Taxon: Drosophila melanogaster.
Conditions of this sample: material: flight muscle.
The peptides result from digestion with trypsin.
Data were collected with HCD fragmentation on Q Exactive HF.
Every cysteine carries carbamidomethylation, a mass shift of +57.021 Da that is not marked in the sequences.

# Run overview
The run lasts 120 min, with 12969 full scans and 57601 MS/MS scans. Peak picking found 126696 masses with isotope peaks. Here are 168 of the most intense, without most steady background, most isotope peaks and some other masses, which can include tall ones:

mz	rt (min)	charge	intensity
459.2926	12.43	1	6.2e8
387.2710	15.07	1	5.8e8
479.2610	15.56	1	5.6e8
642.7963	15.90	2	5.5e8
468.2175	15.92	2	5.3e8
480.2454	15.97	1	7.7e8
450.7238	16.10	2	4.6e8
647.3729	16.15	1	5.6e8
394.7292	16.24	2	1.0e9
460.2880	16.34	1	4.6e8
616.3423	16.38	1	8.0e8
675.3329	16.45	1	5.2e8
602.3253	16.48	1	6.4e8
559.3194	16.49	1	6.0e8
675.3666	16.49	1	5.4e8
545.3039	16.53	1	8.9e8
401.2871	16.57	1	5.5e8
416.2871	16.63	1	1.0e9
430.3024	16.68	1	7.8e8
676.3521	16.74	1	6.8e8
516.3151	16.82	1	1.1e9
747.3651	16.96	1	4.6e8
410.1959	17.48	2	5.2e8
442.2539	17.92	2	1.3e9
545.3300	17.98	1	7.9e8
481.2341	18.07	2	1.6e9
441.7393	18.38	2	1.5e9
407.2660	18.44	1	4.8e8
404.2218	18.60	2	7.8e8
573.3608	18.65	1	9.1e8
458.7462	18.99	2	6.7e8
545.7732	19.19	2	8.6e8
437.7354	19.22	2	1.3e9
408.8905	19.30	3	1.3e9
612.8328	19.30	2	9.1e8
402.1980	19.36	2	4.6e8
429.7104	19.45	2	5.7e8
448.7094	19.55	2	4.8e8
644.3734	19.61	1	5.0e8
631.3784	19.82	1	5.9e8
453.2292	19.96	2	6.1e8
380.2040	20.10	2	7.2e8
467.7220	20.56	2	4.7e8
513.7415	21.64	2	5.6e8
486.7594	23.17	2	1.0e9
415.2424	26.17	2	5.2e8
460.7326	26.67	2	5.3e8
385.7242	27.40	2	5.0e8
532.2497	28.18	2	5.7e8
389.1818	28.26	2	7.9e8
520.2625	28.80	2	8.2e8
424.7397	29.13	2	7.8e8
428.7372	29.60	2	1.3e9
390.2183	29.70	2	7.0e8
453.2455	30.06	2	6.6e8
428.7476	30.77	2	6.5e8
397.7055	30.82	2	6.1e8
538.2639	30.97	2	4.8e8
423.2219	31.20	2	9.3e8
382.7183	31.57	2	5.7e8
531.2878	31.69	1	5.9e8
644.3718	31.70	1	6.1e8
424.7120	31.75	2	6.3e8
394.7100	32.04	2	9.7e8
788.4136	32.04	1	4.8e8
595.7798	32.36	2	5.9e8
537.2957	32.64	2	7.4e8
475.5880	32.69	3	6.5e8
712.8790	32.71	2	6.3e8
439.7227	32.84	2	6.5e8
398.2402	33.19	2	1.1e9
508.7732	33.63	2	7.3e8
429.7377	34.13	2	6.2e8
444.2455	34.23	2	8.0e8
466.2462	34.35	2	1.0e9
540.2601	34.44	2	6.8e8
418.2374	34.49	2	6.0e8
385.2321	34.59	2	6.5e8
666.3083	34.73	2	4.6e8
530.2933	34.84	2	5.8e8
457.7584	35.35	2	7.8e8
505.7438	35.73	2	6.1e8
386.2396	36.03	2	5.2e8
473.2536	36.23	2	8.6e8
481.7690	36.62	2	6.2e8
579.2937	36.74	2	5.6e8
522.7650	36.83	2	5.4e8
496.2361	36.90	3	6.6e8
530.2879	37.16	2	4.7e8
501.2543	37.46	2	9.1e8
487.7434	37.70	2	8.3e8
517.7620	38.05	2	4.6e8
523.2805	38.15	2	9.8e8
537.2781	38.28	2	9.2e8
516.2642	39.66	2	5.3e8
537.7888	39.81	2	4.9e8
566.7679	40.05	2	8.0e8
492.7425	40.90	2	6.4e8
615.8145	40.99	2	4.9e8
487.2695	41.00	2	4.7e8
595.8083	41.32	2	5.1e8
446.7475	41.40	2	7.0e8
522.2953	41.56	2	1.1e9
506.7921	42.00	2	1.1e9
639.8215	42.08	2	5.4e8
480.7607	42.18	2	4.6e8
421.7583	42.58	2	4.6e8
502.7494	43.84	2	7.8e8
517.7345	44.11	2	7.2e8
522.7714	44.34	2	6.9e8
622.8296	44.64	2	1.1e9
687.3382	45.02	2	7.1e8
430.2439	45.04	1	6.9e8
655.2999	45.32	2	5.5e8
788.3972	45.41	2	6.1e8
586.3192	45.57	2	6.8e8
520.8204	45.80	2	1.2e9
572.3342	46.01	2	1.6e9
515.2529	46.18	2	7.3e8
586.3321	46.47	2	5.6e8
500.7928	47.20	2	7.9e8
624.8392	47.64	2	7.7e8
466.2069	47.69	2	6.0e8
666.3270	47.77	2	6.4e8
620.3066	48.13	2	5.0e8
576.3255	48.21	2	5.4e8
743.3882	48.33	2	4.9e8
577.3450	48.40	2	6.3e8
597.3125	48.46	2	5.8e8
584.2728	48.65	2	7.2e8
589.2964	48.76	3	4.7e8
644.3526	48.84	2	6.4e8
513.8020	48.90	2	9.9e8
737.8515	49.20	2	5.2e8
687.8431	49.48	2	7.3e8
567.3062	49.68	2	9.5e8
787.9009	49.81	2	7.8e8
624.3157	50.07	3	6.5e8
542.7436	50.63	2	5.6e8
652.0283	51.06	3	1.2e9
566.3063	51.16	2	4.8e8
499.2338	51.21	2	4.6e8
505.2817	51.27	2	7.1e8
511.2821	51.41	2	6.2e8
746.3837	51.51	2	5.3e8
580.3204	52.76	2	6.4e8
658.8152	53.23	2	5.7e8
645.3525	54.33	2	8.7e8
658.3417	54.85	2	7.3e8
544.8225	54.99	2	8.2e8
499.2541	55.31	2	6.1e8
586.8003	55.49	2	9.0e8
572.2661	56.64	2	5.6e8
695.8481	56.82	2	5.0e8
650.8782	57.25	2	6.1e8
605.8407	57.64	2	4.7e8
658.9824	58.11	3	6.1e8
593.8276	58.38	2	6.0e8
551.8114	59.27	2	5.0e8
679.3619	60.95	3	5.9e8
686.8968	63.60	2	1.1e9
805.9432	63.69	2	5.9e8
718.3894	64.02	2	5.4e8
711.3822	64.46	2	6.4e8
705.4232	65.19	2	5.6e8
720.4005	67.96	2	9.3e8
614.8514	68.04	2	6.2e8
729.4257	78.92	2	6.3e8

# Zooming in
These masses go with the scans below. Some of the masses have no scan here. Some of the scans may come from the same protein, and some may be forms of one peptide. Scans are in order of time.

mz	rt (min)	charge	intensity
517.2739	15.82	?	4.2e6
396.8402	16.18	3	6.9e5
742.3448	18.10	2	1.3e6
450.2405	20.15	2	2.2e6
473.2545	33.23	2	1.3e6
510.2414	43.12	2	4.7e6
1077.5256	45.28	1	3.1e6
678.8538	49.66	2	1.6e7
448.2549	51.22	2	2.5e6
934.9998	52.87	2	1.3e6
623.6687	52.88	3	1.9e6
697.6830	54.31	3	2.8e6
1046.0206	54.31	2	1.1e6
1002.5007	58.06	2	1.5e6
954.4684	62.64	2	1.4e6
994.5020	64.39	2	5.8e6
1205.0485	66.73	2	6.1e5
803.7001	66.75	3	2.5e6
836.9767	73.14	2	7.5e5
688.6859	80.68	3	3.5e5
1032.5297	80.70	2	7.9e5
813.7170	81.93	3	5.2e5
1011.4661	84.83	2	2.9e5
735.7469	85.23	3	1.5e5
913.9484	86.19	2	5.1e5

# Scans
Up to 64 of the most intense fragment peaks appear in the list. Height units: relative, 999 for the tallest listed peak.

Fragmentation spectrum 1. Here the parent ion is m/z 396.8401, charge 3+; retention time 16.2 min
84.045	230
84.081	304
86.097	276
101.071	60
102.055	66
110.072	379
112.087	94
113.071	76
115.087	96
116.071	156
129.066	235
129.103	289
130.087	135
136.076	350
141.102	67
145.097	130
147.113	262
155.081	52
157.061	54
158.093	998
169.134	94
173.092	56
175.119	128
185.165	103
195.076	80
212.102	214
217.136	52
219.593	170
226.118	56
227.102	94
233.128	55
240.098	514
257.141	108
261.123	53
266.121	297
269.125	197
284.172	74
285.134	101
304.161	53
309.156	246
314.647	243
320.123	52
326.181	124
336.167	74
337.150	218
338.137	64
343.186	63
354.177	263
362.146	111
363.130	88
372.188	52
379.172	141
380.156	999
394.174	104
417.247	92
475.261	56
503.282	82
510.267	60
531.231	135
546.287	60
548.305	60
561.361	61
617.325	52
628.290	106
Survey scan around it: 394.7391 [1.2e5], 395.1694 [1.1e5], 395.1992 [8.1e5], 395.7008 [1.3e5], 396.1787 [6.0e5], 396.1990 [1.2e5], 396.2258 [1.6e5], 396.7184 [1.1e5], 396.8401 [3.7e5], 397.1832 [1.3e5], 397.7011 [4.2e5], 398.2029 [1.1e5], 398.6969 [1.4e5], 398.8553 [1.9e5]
Peptide matches:
1. TAECDHTQAR, 90%
From: FI14705p (CG5376-RA, F3YDD3)
Fragment matches:
175.119 y(1)
475.261 y(4)
173.092 b(2)
158.093 y(1)-NH3
155.081 b(2)-H2O
145.097 a(2)
84.045 imm E-H2O
101.071 imm Q
102.055 imm E
110.072 imm H
112.087 imm R-NH3

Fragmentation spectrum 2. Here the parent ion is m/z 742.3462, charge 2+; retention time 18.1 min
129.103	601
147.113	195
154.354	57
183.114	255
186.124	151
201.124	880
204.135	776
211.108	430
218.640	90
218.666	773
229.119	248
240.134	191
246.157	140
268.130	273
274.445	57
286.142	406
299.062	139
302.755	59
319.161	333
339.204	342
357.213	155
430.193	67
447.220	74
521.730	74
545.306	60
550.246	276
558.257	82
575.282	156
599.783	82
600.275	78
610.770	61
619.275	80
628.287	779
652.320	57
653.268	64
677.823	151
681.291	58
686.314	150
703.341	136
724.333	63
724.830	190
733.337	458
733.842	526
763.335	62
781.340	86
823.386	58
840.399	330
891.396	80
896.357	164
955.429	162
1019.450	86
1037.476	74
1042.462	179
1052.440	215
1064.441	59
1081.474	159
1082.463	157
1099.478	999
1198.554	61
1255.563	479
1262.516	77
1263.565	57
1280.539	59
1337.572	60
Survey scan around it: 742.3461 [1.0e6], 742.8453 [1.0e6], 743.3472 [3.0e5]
Peptide matches:
1. EVGVGSDHQQQDGK, 99%
From: Isoform B of V-type proton ATPase subunit H (VhaSFD, Q9V3J1-2)
Fragment matches:
147.113 y(1)
204.135 y(2)
319.161 y(3)
447.220 y(4)
575.282 y(5)
703.341 y(6)
840.399 y(7)
955.429 y(8)
1042.462 y(9)
521.730 y(9)²⁺
1099.478 y(10)
550.246 y(10)²⁺
1198.554 y(11)
599.783 y(11)²⁺
1255.563 y(12)
628.287 y(12)²⁺
677.823 y(13)²⁺
229.119 b(2)
286.142 b(3)
781.340 b(8)
1037.476 b(10)
1280.539 b(12)
1337.572 b(13)
129.103 y(1)-H2O
186.124 y(2)-H2O
430.193 y(4)-NH3
558.257 y(5)-NH3
686.314 y(6)-NH3
1081.474 y(10)-H2O
1082.463 y(10)-NH3
619.275 y(12)-H2O²⁺
211.108 b(2)-H2O
268.130 b(3)-H2O
763.335 b(8)-H2O
891.396 b(9)-H2O
1019.450 b(10)-H2O
201.124 a(2)
733.337 precursor-H2O²⁺
733.842 precursor-NH3²⁺

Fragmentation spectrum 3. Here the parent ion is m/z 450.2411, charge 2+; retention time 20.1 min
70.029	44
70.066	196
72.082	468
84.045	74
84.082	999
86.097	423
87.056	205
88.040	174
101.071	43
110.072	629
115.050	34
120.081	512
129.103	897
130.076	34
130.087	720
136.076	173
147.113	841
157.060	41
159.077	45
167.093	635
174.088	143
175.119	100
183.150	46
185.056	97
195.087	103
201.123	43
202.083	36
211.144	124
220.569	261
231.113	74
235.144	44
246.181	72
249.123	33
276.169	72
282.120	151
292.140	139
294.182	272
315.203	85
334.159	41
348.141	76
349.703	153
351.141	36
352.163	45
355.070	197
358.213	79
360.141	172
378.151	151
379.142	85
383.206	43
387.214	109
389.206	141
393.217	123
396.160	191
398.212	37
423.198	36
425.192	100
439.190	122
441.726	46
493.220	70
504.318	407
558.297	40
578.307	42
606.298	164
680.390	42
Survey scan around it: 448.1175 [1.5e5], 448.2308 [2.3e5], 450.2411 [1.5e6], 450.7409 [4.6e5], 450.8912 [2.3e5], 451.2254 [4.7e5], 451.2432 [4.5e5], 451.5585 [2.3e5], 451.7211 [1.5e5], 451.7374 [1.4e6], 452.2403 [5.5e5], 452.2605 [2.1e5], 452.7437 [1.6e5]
Peptide matches:
1. GHNSPIFK, 98%
From: MIP13969p (CG15905-RA, C9QNZ3)
Fragment matches:
147.113 y(1)
294.182 y(2)
504.318 y(4)
195.087 b(2)
396.160 b(4)
493.220 b(5)
606.298 b(6)
129.103 y(1)-H2O
130.087 y(1)-NH3
276.169 y(2)-H2O
378.151 b(4)-H2O
379.142 b(4)-NH3
167.093 a(2)
578.307 a(6)
441.726 precursor-NH3²⁺
174.088 int(NS-CO)
183.150 int(PI-CO)
202.083 int(NS)
211.144 int(PI)
358.213 int(PIF)
70.066 imm P
84.082 imm K-NH3
86.097 imm L/I
87.056 imm N
110.072 imm H
120.081 imm F

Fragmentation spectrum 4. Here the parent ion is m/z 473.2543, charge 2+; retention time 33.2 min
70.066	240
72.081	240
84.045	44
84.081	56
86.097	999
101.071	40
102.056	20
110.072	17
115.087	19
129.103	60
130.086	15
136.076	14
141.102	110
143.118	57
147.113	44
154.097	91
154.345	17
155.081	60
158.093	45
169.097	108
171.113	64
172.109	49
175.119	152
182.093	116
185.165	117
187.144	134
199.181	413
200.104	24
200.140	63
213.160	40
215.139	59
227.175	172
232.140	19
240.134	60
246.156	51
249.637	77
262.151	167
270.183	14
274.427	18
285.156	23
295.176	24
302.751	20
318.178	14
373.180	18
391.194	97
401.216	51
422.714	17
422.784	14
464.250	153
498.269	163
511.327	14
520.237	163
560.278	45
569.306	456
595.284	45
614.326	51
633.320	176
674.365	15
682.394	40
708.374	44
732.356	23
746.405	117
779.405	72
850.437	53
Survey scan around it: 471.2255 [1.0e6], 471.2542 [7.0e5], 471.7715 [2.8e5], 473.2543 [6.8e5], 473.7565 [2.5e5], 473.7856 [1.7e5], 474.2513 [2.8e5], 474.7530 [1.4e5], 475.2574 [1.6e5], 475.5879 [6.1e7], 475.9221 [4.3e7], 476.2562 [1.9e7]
Peptide matches:
1. QALLEESR, 99%
From: FI14705p (CG5376-RA, F3YDD3)
Fragment matches:
175.119 y(1)
262.151 y(2)
391.194 y(3)
520.237 y(4)
633.320 y(5)
746.405 y(6)
200.104 b(2)
158.093 y(1)-NH3
373.180 y(3)-H2O
182.093 b(2)-H2O
295.176 b(3)-H2O
101.071 a(1)
172.109 a(2)
464.250 precursor-H2O²⁺
84.045 imm E-H2O
86.097 imm L/I
102.056 imm E

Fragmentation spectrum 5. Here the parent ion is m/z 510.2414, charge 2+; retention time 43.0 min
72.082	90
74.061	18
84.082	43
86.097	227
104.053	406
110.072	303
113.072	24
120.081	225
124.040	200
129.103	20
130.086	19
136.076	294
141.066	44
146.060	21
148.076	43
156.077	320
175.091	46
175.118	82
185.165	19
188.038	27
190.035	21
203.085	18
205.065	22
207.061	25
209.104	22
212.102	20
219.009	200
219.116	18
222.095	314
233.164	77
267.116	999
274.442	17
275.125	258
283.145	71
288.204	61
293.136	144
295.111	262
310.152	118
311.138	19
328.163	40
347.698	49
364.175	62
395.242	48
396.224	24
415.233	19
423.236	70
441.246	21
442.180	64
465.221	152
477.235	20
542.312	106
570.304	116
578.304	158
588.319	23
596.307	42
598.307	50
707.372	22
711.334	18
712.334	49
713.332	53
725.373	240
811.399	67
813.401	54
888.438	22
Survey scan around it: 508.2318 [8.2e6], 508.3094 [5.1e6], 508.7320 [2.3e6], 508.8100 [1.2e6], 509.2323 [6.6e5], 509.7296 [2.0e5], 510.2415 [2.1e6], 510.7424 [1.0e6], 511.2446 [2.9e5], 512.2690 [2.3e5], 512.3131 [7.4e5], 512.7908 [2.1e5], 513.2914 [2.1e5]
Peptide matches:
1. MYFLTAHH, 99%
From: Protease 1 (P15636, Achromobacter lyticus), a common contaminant
Fragment matches:
156.077 y(1)
293.136 y(2)
364.175 y(3)
465.221 y(4)
578.304 y(5)
725.373 y(6)
888.438 y(7)
295.111 b(2)
442.180 b(3)
275.125 y(2)-H2O
267.116 a(2)
209.104 int(AH)
283.145 int(YF-CO)
310.152 int(TAH)
311.138 int(YF)
423.236 int(LTAH)
74.061 imm T
86.097 imm L/I
104.053 imm M
110.072 imm H
120.081 imm F
136.076 imm Y

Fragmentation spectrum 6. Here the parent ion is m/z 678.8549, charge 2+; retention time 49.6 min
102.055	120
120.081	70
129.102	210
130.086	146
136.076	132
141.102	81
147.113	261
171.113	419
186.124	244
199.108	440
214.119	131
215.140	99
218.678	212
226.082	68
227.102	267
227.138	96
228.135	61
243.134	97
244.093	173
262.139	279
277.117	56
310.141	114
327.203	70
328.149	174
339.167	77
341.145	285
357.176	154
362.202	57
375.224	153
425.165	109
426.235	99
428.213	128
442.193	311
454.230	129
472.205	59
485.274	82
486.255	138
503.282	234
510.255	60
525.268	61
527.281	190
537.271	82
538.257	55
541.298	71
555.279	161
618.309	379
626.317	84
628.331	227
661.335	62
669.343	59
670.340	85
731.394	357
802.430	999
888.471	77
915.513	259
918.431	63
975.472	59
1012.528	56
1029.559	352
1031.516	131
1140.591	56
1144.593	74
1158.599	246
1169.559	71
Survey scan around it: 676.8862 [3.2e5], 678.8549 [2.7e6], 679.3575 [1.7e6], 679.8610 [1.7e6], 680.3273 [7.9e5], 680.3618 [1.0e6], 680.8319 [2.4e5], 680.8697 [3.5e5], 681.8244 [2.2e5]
Peptide matches:
1. TPENIAIDQLDK, 99%
From: Mitochondrial import inner membrane translocase subunit Tim9 (Tim9a, Q9VYD7)
Fragment matches:
147.113 y(1)
262.139 y(2)
375.224 y(3)
503.282 y(4)
618.309 y(5)
731.394 y(6)
802.430 y(7)
915.513 y(8)
1029.559 y(9)
1158.599 y(10)
628.331 y(11)²⁺
199.108 b(2)
328.149 b(3)
442.193 b(4)
555.279 b(5)
626.317 b(6)
129.102 y(1)-H2O
130.086 y(1)-NH3
485.274 y(4)-H2O
486.255 y(4)-NH3
1012.528 y(9)-NH3
1140.591 y(10)-H2O
310.141 b(3)-H2O
425.165 b(4)-NH3
537.271 b(5)-H2O
171.113 a(2)
527.281 a(5)
670.340 precursor-NH3²⁺
226.082 int(EN-H2O)
227.102 int(PE)
228.135 int(NI)
244.093 int(EN)
339.167 int(ENI-H2O)
341.145 int(PEN)
357.176 int(ENI)
428.213 int(ENIA)
454.230 int(PENI)
472.205 int(DQLD)
525.268 int(PENIA)
102.055 imm E
Probable co-eluting peptide: NVIIEQSWGSPK [z=2] - b(2) 214.119, b(3) 327.203, y(6) 661.335, y(8) 918.431, y(9) 1031.516, y(10) 1144.593

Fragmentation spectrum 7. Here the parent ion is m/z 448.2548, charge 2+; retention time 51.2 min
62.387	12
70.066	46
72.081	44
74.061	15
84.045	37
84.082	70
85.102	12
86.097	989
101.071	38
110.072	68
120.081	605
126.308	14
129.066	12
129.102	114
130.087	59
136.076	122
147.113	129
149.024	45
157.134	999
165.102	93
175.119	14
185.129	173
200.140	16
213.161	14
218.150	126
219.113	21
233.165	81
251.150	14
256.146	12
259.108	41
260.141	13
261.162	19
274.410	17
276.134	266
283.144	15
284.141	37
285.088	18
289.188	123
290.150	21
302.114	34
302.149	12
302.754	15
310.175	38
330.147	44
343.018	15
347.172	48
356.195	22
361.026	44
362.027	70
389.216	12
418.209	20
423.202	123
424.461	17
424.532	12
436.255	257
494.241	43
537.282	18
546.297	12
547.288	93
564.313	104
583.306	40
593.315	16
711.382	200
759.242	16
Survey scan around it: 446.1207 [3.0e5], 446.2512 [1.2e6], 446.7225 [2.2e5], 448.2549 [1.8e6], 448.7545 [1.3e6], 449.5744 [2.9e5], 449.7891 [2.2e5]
Peptide matches:
1. ALFQFAAK, 99%
From: Atlastin (atl, Q9VC57)
Fragment matches:
147.113 y(1)
218.150 y(2)
289.188 y(3)
436.255 y(4)
564.313 y(5)
711.382 y(6)
356.195 y(6)²⁺
185.129 b(2)
129.102 y(1)-H2O
130.087 y(1)-NH3
200.140 y(2)-H2O
547.288 y(5)-NH3
157.134 a(2)
219.113 int(FA)
233.165 int(LF-CO)
261.162 int(LF)
276.134 int(FQ)
290.150 int(FAA)
347.172 int(QFA)
389.216 int(LFQ)
418.209 int(QFAA)
423.202 int(FQF)
494.241 int(FQFA)
84.045 imm Q-NH3
84.082 imm K-NH3
86.097 imm L/I
101.071 imm Q
120.081 imm F

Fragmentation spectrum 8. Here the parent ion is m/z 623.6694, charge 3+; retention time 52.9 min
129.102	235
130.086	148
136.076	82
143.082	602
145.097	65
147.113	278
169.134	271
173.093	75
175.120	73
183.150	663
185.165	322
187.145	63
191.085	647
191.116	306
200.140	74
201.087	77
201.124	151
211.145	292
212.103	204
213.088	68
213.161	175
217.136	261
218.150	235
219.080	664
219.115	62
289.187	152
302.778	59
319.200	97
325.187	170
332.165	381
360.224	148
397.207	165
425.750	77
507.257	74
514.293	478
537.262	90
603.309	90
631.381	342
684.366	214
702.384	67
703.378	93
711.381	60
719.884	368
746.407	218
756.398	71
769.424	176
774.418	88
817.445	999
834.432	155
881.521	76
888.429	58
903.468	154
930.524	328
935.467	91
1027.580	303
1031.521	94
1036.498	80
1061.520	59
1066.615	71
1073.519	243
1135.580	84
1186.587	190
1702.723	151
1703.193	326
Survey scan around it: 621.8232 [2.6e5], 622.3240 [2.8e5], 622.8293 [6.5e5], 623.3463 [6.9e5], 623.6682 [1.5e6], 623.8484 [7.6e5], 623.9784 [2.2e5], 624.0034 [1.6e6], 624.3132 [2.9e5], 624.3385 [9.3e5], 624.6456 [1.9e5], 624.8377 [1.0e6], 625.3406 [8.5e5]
Peptide matches:
1. SMLVATAEANHLTAVAAAK, 99%
From: Atlastin (atl, Q9VC57)
Fragment matches:
147.113 y(1)
218.150 y(2)
289.187 y(3)
145.097 y(3)²⁺
360.224 y(4)
631.381 y(7)
881.521 y(9)
684.366 y(14)²⁺
719.884 y(15)²⁺
769.424 y(16)²⁺
219.080 b(2)
332.165 b(3)
129.102 y(1)-H2O
130.086 y(1)-NH3
200.140 y(2)-H2O
201.124 y(2)-NH3
711.381 y(15)-NH3²⁺
817.445 y(17)-NH3²⁺
191.085 a(2)

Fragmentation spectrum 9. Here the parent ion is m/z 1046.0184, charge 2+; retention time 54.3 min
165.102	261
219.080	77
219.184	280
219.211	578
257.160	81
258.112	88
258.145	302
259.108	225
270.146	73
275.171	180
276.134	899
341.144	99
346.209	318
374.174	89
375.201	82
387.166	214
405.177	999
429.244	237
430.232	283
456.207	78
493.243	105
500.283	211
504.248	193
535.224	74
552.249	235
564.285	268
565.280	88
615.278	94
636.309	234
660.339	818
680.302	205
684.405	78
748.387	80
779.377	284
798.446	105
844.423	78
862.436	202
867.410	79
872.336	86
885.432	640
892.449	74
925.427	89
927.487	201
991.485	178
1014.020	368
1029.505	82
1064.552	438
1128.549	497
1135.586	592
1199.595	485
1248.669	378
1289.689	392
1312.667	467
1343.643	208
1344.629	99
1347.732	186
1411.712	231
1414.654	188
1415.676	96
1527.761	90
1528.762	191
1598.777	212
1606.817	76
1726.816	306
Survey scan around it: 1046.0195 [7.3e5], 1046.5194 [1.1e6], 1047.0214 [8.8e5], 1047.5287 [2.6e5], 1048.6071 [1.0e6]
Peptide matches:
1. FQEFQVIAHENALAM(ox)AQK, 99%
From: Mitochondrial import inner membrane translocase subunit Tim9 (Tim9a, Q9VYD7)
Fragment matches:
275.171 y(2)
346.209 y(3)
493.243 y(4)
564.285 y(5)
748.387 y(7)
862.436 y(8)
991.485 y(9)
1128.549 y(10)
1199.595 y(11)
1312.667 y(12)
1411.712 y(13)
276.134 b(2)
405.177 b(3)
552.249 b(4)
680.302 b(5)
779.377 b(6)
892.449 b(7)
1343.643 b(11)
1414.654 b(12)
1527.761 b(13)
1598.777 b(14)
257.160 y(2)-H2O
258.145 y(2)-NH3
429.244 y(4)-CH4SO
500.283 y(5)-CH4SO
660.339 y(6)-NH3
684.405 y(7)-CH4SO
798.446 y(8)-CH4SO
927.487 y(9)-CH4SO
1064.552 y(10)-CH4SO
1135.586 y(11)-CH4SO
1248.669 y(12)-CH4SO
1347.732 y(13)-CH4SO
259.108 b(2)-NH3
387.166 b(3)-H2O
535.224 b(4)-NH3
1014.020 precursor-CH4SO²⁺
219.080 int(AM(ox))
375.201 int(FQV)
504.248 int(EFQV)

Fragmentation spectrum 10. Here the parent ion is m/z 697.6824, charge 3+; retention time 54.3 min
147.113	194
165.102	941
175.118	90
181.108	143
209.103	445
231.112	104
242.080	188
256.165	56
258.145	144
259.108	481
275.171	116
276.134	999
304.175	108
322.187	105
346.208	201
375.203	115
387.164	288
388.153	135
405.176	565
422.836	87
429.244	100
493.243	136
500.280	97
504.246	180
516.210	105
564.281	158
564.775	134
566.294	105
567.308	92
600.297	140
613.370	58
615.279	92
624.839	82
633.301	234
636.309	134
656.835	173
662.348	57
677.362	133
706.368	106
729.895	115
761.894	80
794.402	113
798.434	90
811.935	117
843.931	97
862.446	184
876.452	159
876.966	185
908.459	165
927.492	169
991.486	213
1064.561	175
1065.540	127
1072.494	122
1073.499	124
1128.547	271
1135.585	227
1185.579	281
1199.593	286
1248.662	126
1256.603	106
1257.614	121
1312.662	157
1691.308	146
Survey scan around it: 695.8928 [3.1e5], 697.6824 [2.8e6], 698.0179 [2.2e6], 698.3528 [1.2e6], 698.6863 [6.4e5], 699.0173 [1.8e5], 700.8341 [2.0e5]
Same neutral mass as scan 9, in a different charge state and at about the same time. Recurring here: scan 9's y(3), y(4), y(5), y(8), y(9), y(10), y(11) and y(12).
Peptide matches:
1. FQEFQVIAHENALAM(ox)AQK, 99%
From: Mitochondrial import inner membrane translocase subunit Tim9 (Tim9a, Q9VYD7)
Fragment matches:
147.113 y(1)
275.171 y(2)
346.208 y(3)
493.243 y(4)
564.281 y(5)
677.362 y(6)
862.446 y(8)
991.486 y(9)
1128.547 y(10)
564.775 y(10)²⁺
1199.593 y(11)
600.297 y(11)²⁺
1312.662 y(12)
656.835 y(12)²⁺
706.368 y(13)²⁺
843.931 y(15)²⁺
908.459 y(16)²⁺
276.134 b(2)
405.176 b(3)
258.145 y(2)-NH3
429.244 y(4)-CH4SO
500.280 y(5)-CH4SO
613.370 y(6)-CH4SO
927.492 y(9)-CH4SO
1135.585 y(11)-CH4SO
1248.662 y(12)-CH4SO
624.839 y(12)-CH4SO²⁺
761.894 y(14)-NH3²⁺
811.935 y(15)-CH4SO²⁺
876.452 y(16)-CH4SO²⁺
259.108 b(2)-NH3
387.164 b(3)-H2O
388.153 b(3)-NH3
181.108 int(AH-CO)
209.103 int(AH)
256.165 int(ALA)
322.187 int(IAH)
375.203 int(FQV)
504.246 int(EFQV)

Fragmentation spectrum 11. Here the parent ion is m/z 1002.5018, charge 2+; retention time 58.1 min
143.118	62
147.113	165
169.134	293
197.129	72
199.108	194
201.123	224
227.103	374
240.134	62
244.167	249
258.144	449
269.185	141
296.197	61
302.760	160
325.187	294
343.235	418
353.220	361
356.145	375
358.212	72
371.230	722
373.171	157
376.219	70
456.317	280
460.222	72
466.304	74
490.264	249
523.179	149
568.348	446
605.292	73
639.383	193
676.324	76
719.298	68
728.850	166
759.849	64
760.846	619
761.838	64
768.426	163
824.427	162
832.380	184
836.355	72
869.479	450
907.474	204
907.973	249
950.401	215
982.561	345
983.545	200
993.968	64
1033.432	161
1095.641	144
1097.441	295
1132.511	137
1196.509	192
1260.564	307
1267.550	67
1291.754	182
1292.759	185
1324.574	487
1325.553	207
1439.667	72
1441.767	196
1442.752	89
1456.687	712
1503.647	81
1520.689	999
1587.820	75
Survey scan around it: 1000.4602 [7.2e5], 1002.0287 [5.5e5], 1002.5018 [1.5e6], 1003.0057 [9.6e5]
Peptide matches:
1. ISLGLPVGAVM(ox)NCADNTGAK, 99%
From: Large ribosomal subunit protein uL14 (RpL23, P48159)
Fragment matches:
147.113 y(1)
376.219 y(4)
490.264 y(5)
605.292 y(6)
676.324 y(7)
836.355 y(8)
950.401 y(9)
1097.441 y(10)
1196.509 y(11)
1267.550 y(12)
1324.574 y(13)
1520.689 y(15)
760.846 y(15)²⁺
201.123 b(2)
371.230 b(4)
258.144 y(3)-NH3
358.212 y(4)-H2O
1132.511 y(11)-CH4SO
1260.564 y(13)-CH4SO
1456.687 y(15)-CH4SO
1503.647 y(15)-NH3
728.850 y(15)-CH4SO²⁺
296.197 b(3)-H2O
353.220 b(4)-H2O
466.304 b(5)-H2O
343.235 a(4)
325.187 int(PVGA)

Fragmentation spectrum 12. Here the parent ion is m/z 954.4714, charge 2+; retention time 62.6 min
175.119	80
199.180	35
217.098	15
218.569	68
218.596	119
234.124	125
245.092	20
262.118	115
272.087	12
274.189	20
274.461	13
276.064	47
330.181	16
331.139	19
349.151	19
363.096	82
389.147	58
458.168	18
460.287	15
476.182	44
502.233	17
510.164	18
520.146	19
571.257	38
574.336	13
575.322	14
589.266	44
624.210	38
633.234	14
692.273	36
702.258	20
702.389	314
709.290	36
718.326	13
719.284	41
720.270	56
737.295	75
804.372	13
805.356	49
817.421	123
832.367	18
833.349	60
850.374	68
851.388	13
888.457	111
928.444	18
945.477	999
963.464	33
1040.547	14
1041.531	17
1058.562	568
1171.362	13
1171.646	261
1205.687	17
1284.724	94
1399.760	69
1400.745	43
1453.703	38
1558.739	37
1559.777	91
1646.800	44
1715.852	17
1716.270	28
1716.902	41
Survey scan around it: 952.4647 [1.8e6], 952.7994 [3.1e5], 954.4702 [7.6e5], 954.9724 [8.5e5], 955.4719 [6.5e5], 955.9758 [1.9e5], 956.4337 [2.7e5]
Peptide matches:
1. NFSCDLLIGADGANSVVR, 99%
From: Ubiquinone biosynthesis monooxygenase COQ6, mitochondrial (Coq6, Q9VMQ5)
Fragment matches:
175.119 y(1)
274.189 y(2)
460.287 y(4)
574.336 y(5)
702.389 y(7)
817.421 y(8)
888.457 y(9)
945.477 y(10)
1058.562 y(11)
1171.646 y(12)
1284.724 y(13)
1399.760 y(14)
1559.777 y(15)
1646.800 y(16)
262.118 b(2)
349.151 b(3)
624.210 b(5)
737.295 b(6)
850.374 b(7)
963.464 b(8)
928.444 y(10)-NH3
1040.547 y(11)-H2O
1041.531 y(11)-NH3
245.092 b(2)-NH3
331.139 b(3)-H2O
719.284 b(6)-H2O
720.270 b(6)-NH3
832.367 b(7)-H2O
833.349 b(7)-NH3
234.124 a(2)
276.064 int(CD)
363.096 int(SCD)
389.147 int(CDL)
476.182 int(SCDL)
502.233 int(CDLL)
510.164 int(FSCD)

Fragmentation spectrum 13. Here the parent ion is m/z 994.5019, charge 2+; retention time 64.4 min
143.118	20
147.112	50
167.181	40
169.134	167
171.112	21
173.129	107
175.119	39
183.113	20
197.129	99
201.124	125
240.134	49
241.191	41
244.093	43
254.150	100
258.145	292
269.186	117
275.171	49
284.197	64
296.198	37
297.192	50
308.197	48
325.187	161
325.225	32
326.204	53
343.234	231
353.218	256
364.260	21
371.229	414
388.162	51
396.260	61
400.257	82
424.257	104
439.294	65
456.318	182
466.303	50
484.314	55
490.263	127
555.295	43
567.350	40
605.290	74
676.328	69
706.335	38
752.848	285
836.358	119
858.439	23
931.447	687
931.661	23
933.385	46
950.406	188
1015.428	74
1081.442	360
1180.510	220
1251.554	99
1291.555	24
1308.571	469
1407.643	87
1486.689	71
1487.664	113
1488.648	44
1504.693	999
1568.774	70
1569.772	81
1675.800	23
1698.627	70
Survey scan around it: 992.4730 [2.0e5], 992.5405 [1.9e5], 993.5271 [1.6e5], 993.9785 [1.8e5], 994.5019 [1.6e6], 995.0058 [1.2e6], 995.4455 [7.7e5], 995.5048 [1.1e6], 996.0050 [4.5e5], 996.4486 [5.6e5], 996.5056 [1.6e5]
Relative to scan 11, the neutral mass is about 16.00 Da lighter. The peaks in common include that scan's b(2), b(4), y(1), y(5), y(6), y(7), y(8) and y(9). Moved by the same mass: scan 11's y(10) to 1081.442, y(11) to 1180.510, y(12) to 1251.554, y(13) to 1308.571, y(15) to 1504.693.
Peptide matches:
1. ISLGLPVGAVMNCADNTGAK, 98%
From: Large ribosomal subunit protein uL14 (RpL23, P48159)
Fragment matches:
147.112 y(1)
275.171 y(3)
490.263 y(5)
605.290 y(6)
676.328 y(7)
836.358 y(8)
950.406 y(9)
1081.442 y(10)
1180.510 y(11)
1251.554 y(12)
1308.571 y(13)
1407.643 y(14)
1504.693 y(15)
752.848 y(15)²⁺
201.124 b(2)
371.229 b(4)
484.314 b(5)
258.145 y(3)-NH3
1486.689 y(15)-H2O
1487.664 y(15)-NH3
183.113 b(2)-H2O
296.198 b(3)-H2O
353.218 b(4)-H2O
466.303 b(5)-H2O
173.129 a(2)
343.234 a(4)
456.318 a(5)
143.118 int(LG-CO)
169.134 int(PV-CO)
171.112 int(LG)
197.129 int(PV)
254.150 int(PVG)
284.197 int(LGL)
325.187 int(PVGA)
424.257 int(PVGAV)
555.295 int(PVGAVM)

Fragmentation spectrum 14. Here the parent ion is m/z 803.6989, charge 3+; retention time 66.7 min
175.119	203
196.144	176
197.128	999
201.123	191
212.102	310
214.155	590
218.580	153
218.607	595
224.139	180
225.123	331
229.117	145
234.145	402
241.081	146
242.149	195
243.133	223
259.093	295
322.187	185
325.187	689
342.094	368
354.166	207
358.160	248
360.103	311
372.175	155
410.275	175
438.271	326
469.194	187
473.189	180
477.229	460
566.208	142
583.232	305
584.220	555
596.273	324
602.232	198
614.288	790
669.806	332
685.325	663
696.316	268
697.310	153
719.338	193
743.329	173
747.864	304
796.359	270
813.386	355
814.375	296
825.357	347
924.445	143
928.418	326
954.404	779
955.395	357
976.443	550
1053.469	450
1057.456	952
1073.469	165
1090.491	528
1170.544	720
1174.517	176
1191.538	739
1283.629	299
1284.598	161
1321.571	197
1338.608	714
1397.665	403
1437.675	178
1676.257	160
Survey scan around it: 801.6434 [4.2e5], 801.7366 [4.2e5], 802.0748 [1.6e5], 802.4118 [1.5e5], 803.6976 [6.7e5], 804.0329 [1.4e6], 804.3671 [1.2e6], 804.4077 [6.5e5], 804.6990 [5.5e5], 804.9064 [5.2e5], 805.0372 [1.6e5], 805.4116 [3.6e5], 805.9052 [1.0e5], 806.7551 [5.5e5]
Peptide matches:
1. QLEDDLEEVFTNYQAHNESK, 99%
From: Atlastin (atl, Q9VC57)
Fragment matches:
234.145 y(2)
477.229 y(4)
614.288 y(5)
685.325 y(6)
813.386 y(7)
976.443 y(8)
1090.491 y(9)
1191.538 y(10)
596.273 y(10)²⁺
1338.608 y(11)
669.806 y(11)²⁺
1437.675 y(12)
719.338 y(12)²⁺
242.149 b(2)
796.359 y(7)-NH3
1073.469 y(9)-NH3
1174.517 y(10)-NH3
1321.571 y(11)-NH3
224.139 b(2)-H2O
225.123 b(2)-NH3
354.166 b(3)-NH3
469.194 b(4)-NH3
583.232 b(5)-H2O
584.220 b(5)-NH3
696.316 b(6)-H2O
697.310 b(6)-NH3
825.357 b(7)-H2O
954.404 b(8)-H2O
955.395 b(8)-NH3
1053.469 b(9)-H2O
214.155 a(2)
201.123 int(DL-CO)
229.117 int(DL)
241.081 int(EE-H2O)
243.133 int(LE)
259.093 int(EE)
342.094 int(EDD-H2O)
358.160 int(LED)
360.103 int(EDD)
372.175 int(LEE)
473.189 int(LEDD)
Probable co-eluting peptide: IPNLIENAEYEFR [z=2] - y(1) 175.119, y(2) 322.187, b(3) 325.187, b(4) 438.271, y(6) 814.375, y(7) 928.418, y(8) 1057.456, y(9) 1170.544, y(10) 1283.629, y(11) 1397.665

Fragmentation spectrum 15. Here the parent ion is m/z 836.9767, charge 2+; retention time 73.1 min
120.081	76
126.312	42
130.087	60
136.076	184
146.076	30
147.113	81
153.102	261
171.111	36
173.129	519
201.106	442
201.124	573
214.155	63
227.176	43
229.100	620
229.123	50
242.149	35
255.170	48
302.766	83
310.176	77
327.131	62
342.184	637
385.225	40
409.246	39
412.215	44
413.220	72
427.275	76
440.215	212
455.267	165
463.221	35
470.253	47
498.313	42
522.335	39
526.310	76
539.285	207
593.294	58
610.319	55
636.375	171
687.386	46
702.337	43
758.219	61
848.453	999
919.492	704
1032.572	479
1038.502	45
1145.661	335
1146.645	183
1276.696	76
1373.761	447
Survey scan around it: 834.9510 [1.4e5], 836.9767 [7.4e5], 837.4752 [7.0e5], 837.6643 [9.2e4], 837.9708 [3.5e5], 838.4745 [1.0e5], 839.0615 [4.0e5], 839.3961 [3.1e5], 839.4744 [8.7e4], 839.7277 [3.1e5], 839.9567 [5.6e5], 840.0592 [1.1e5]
Peptide matches:
1. SLVPMLLAPDNLVYK, 90%
From: Atlastin (atl, Q9VC57)
Fragment matches:
147.113 y(1)
310.176 y(2)
409.246 y(3)
522.335 y(4)
636.375 y(5)
848.453 y(7)
919.492 y(8)
1032.572 y(9)
1145.661 y(10)
1276.696 y(11)
1373.761 y(12)
687.386 y(12)²⁺
201.124 b(2)
130.087 y(1)-NH3
173.129 a(2)
201.106 int(PM-CO)
227.176 int(LL)
229.100 int(PM)
327.131 int(PDN)
342.184 int(PML)
440.215 int(PDNL)
455.267 int(PMLL)
526.310 int(PMLLA)
539.285 int(PDNLV)
136.076 imm Y

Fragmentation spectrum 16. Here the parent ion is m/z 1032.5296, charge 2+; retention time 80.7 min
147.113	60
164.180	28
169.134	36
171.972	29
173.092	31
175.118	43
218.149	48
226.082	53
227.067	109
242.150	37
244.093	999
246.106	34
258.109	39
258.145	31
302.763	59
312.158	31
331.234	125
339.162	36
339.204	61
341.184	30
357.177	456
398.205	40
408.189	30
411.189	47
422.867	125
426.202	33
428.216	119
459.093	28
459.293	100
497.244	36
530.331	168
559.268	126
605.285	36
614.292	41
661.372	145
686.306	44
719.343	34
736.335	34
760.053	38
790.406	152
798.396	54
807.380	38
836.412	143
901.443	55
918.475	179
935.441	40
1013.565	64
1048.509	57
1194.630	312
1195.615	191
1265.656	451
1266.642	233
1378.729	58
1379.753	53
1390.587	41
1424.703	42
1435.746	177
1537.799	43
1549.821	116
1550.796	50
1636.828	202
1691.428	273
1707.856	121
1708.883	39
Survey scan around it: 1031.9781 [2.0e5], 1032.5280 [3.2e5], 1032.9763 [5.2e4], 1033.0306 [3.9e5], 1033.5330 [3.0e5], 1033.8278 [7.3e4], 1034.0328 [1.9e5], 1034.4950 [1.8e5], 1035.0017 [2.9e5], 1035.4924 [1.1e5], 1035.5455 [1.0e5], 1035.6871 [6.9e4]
Peptide matches:
1. DQLASNGLAYLQEMAQLAK, 99%
From: Isoform B of V-type proton ATPase subunit H (VhaSFD, Q9V3J1-2)
Fragment matches:
147.113 y(1)
218.149 y(2)
331.234 y(3)
459.293 y(4)
530.331 y(5)
661.372 y(6)
790.406 y(7)
918.475 y(8)
1194.630 y(10)
1265.656 y(11)
1378.729 y(12)
1435.746 y(13)
1549.821 y(14)
1636.828 y(15)
1707.856 y(16)
244.093 b(2)
357.177 b(3)
428.216 b(4)
686.306 b(7)
901.443 y(8)-NH3
1013.565 y(9)-H2O
226.082 b(2)-H2O
227.067 b(2)-NH3
339.162 b(3)-H2O
411.189 b(4)-NH3
497.244 b(5)-H2O
242.150 int(QL)
258.109 int(QE)

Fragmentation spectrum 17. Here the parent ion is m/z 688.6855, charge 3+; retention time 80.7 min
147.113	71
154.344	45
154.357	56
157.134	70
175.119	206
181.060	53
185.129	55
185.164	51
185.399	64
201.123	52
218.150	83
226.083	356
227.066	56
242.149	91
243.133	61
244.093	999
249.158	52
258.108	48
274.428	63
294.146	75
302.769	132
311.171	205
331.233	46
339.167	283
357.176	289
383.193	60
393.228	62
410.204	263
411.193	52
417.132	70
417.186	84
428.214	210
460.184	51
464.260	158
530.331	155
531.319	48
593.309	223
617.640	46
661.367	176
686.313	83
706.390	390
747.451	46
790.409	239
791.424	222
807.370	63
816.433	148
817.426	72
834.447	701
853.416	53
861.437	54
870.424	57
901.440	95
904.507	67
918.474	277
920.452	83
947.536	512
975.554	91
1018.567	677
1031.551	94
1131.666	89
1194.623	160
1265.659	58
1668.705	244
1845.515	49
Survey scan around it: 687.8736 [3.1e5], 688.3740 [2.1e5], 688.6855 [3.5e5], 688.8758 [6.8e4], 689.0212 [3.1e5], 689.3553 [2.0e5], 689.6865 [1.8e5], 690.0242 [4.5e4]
Same neutral mass as scan 16, at another charge and at about the same time. Shared peaks include that scan's y(2), y(3), y(5), y(6), y(7), y(8), y(10) and y(11).
Peptide matches:
1. DQLASNGLAYLQEMAQLAK, 99%
From: Isoform B of V-type proton ATPase subunit H (VhaSFD, Q9V3J1-2)
Fragment matches:
147.113 y(1)
218.150 y(2)
331.233 y(3)
530.331 y(5)
661.367 y(6)
790.409 y(7)
918.474 y(8)
1031.551 y(9)
1194.623 y(10)
1265.659 y(11)
244.093 b(2)
357.176 b(3)
428.214 b(4)
686.313 b(7)
870.424 b(9)
201.123 y(2)-NH3
901.440 y(8)-NH3
226.083 b(2)-H2O
227.066 b(2)-NH3
339.167 b(3)-H2O
410.204 b(4)-H2O
411.193 b(4)-NH3
853.416 b(9)-NH3
157.134 int(LA-CO)
185.129 int(LA)
242.149 int(QL)
258.108 int(QE)
460.184 int(QEMA)
Probable co-eluting peptide: ENIALQLEAAFR [z=2] - y(1) 175.119, y(3) 393.228, y(4) 464.260, y(6) 706.390, y(7) 834.447, y(8) 947.536, y(9) 1018.567

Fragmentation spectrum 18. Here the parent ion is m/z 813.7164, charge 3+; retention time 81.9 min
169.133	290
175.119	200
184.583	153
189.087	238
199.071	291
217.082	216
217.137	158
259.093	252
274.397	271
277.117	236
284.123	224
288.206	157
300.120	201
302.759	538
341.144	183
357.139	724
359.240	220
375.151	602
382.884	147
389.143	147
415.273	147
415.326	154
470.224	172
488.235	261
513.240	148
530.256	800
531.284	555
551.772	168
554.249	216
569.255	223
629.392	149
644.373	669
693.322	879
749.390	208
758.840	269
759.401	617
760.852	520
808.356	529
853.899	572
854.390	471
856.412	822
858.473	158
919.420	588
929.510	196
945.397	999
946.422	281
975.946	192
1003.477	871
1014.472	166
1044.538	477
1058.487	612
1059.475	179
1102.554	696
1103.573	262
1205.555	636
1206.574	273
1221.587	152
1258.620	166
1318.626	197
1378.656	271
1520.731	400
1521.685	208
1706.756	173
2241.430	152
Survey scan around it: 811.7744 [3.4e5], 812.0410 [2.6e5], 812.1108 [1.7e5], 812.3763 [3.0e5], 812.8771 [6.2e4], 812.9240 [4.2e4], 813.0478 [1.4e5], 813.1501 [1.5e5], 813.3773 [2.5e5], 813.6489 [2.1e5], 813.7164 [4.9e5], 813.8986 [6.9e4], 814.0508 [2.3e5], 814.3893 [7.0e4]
Peptide matches:
1. DTTGILMWSDIFLHDYPNGDK via the M+1 peak, 99%
From: Atlastin (atl, Q9VC57)
Fragment matches:
530.256 y(5)
693.322 y(6)
808.356 y(7)
945.397 y(8)
1058.487 y(9)
1205.555 y(10)
1318.626 y(11)
1520.731 y(13)
760.852 y(13)²⁺
1706.756 y(14)
853.899 y(14)²⁺
919.420 y(15)²⁺
975.946 y(16)²⁺
217.082 b(2)
375.151 b(4)
488.235 b(5)
1003.477 b(17)²⁺
513.240 y(5)-NH3
199.071 b(2)-H2O
300.120 b(3)-H2O
357.139 b(4)-H2O
470.224 b(5)-H2O
189.087 a(2)
389.143 int(WSD)

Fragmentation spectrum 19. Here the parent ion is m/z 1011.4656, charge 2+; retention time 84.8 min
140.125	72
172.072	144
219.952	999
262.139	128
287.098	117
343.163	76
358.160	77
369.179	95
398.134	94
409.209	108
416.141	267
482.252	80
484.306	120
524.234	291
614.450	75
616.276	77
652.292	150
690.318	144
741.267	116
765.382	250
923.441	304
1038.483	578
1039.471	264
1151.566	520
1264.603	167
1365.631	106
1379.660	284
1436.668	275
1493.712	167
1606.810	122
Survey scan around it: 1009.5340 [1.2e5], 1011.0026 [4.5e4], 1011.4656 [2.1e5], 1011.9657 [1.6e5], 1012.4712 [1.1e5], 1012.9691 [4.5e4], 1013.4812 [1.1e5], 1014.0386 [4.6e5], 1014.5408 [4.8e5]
Peptide matches:
1. NGDELNDLLDSALQDFDK, 99%
From: Peroxin-19 (CG5325-RA, H0RND5)
Fragment matches:
262.139 y(2)
409.209 y(3)
524.234 y(4)
652.292 y(5)
765.382 y(6)
923.441 y(8)
1038.483 y(9)
1151.566 y(10)
1379.660 y(12)
1493.712 y(13)
1606.810 y(14)
172.072 b(2)
287.098 b(3)
416.141 b(4)
398.134 b(4)-H2O
741.267 b(7)-NH3
343.163 int(LND)
358.160 int(DEL)

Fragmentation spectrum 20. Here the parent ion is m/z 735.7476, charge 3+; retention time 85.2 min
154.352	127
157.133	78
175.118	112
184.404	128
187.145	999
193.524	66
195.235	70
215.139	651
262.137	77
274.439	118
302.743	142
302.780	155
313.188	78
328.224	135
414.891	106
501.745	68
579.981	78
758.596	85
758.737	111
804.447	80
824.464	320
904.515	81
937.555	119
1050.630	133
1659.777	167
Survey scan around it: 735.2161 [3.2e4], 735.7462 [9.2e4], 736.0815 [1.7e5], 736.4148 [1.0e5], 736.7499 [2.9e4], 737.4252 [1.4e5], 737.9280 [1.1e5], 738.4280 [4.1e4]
Peptide matches:
1. TLLAQANSDLQLIAQHLLDK, 90%
From: Dynactin subunit 1 (DCTN1-p150, P13496)
Fragment matches:
262.137 y(2)
313.188 y(5)²⁺
824.464 y(7)
937.555 y(8)
1050.630 y(9)
804.447 y(14)²⁺
215.139 b(2)
328.224 b(3)
187.145 a(2)

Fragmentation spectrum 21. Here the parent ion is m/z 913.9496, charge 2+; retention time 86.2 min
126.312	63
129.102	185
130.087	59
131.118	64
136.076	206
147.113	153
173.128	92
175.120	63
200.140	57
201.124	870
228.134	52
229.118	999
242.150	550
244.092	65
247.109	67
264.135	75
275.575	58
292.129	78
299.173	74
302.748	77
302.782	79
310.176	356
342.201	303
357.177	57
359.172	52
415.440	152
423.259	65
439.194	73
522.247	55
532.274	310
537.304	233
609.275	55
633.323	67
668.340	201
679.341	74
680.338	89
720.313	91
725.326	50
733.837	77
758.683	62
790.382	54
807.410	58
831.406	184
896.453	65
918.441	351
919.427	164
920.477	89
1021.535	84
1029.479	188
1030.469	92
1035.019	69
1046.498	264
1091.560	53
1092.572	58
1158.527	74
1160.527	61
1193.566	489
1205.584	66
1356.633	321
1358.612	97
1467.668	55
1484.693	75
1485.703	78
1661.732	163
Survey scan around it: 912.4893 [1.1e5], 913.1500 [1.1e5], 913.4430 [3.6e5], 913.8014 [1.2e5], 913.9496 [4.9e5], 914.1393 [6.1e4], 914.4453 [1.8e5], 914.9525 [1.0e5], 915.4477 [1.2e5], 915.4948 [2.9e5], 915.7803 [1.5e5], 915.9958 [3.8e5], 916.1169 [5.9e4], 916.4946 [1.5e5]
Peptide matches:
1. DLIQYFQSYMNIYK via the M+1 peak, 99%
From: Atlastin (atl, Q9VC57)
Fragment matches:
147.113 y(1)
310.176 y(2)
423.259 y(3)
537.304 y(4)
668.340 y(5)
831.406 y(6)
918.441 y(7)
1046.498 y(8)
1193.566 y(9)
1356.633 y(10)
1484.693 y(11)
229.118 b(2)
342.201 b(3)
633.323 b(5)
129.102 y(1)-H2O
130.087 y(1)-NH3
1029.479 y(8)-NH3
1467.668 y(11)-NH3
733.837 y(11)-H2O²⁺
790.382 y(12)-H2O²⁺
201.124 a(2)
200.140 int(NI-CO)
228.134 int(NI)
242.150 int(IQ)
264.135 int(QY-CO)
292.129 int(QY)
359.172 int(MNI)
136.076 imm Y
1485.703 y(11) isotope

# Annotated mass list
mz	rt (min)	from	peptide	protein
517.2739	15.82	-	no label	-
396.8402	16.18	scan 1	TAECDHTQAR	FI14705p (F3YDD3)
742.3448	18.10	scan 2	EVGVGSDHQQQDGK	VhaSFD
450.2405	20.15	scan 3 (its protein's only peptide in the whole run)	GHNSPIFK	MIP13969p (C9QNZ3) (rests on one peptide)
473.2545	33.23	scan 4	QALLEESR	FI14705p (F3YDD3)
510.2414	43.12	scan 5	MYFLTAHH	Protease 1 (P15636) of Achromobacter lyticus, a contaminant
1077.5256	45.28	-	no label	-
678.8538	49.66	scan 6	TPENIAIDQLDK	Tim9a
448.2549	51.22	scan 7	ALFQFAAK	atl
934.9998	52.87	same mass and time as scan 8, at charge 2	SMLVATAEANHLTAVAAAK	atl
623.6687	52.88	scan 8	SMLVATAEANHLTAVAAAK	atl
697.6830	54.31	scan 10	FQEFQVIAHENALAM(ox)AQK	Tim9a
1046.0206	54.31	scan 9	FQEFQVIAHENALAM(ox)AQK	Tim9a
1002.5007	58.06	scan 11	ISLGLPVGAVM(ox)NCADNTGAK	RpL23
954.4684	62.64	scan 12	NFSCDLLIGADGANSVVR	Coq6
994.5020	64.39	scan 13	ISLGLPVGAVMNCADNTGAK	RpL23
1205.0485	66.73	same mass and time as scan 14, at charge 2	QLEDDLEEVFTNYQAHNESK	atl
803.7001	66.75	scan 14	QLEDDLEEVFTNYQAHNESK	atl
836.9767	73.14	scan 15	SLVPMLLAPDNLVYK	atl
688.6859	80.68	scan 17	DQLASNGLAYLQEMAQLAK	VhaSFD
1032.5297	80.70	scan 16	DQLASNGLAYLQEMAQLAK	VhaSFD
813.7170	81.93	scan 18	DTTGILMWSDIFLHDYPNGDK via the M+1 peak	atl
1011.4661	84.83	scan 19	NGDELNDLLDSALQDFDK	Peroxin-19 (H0RND5)
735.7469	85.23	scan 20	TLLAQANSDLQLIAQHLLDK	DCTN1-p150
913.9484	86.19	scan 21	DLIQYFQSYMNIYK via the M+1 peak	atl

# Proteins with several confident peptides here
- Scans 1 and 4: 2 peptides of FI14705p (CG5376-RA, F3YDD3). These scans cover residues 72-79 and 178-187 of its 253 residues.
- Scans 2, 16 and 17: 2 peptides of Isoform B of V-type proton ATPase subunit H (VhaSFD, Q9V3J1-2). These scans cover residues 167-185 and 229-242 of its 542 residues.
- Scans 6, 9 and 10: 2 peptides of Mitochondrial import inner membrane translocase subunit Tim9 (Tim9a, Q9VYD7). These scans cover residues 4-15 and 74-91 of its 95 residues.
- Scans 7, 8, 14, 15, 18 and 21: 6 peptides of Atlastin (atl, Q9VC57). These scans cover residues 94-114, 274-288, 299-312, 321-339, 373-380 and 395-414 of its 541 residues.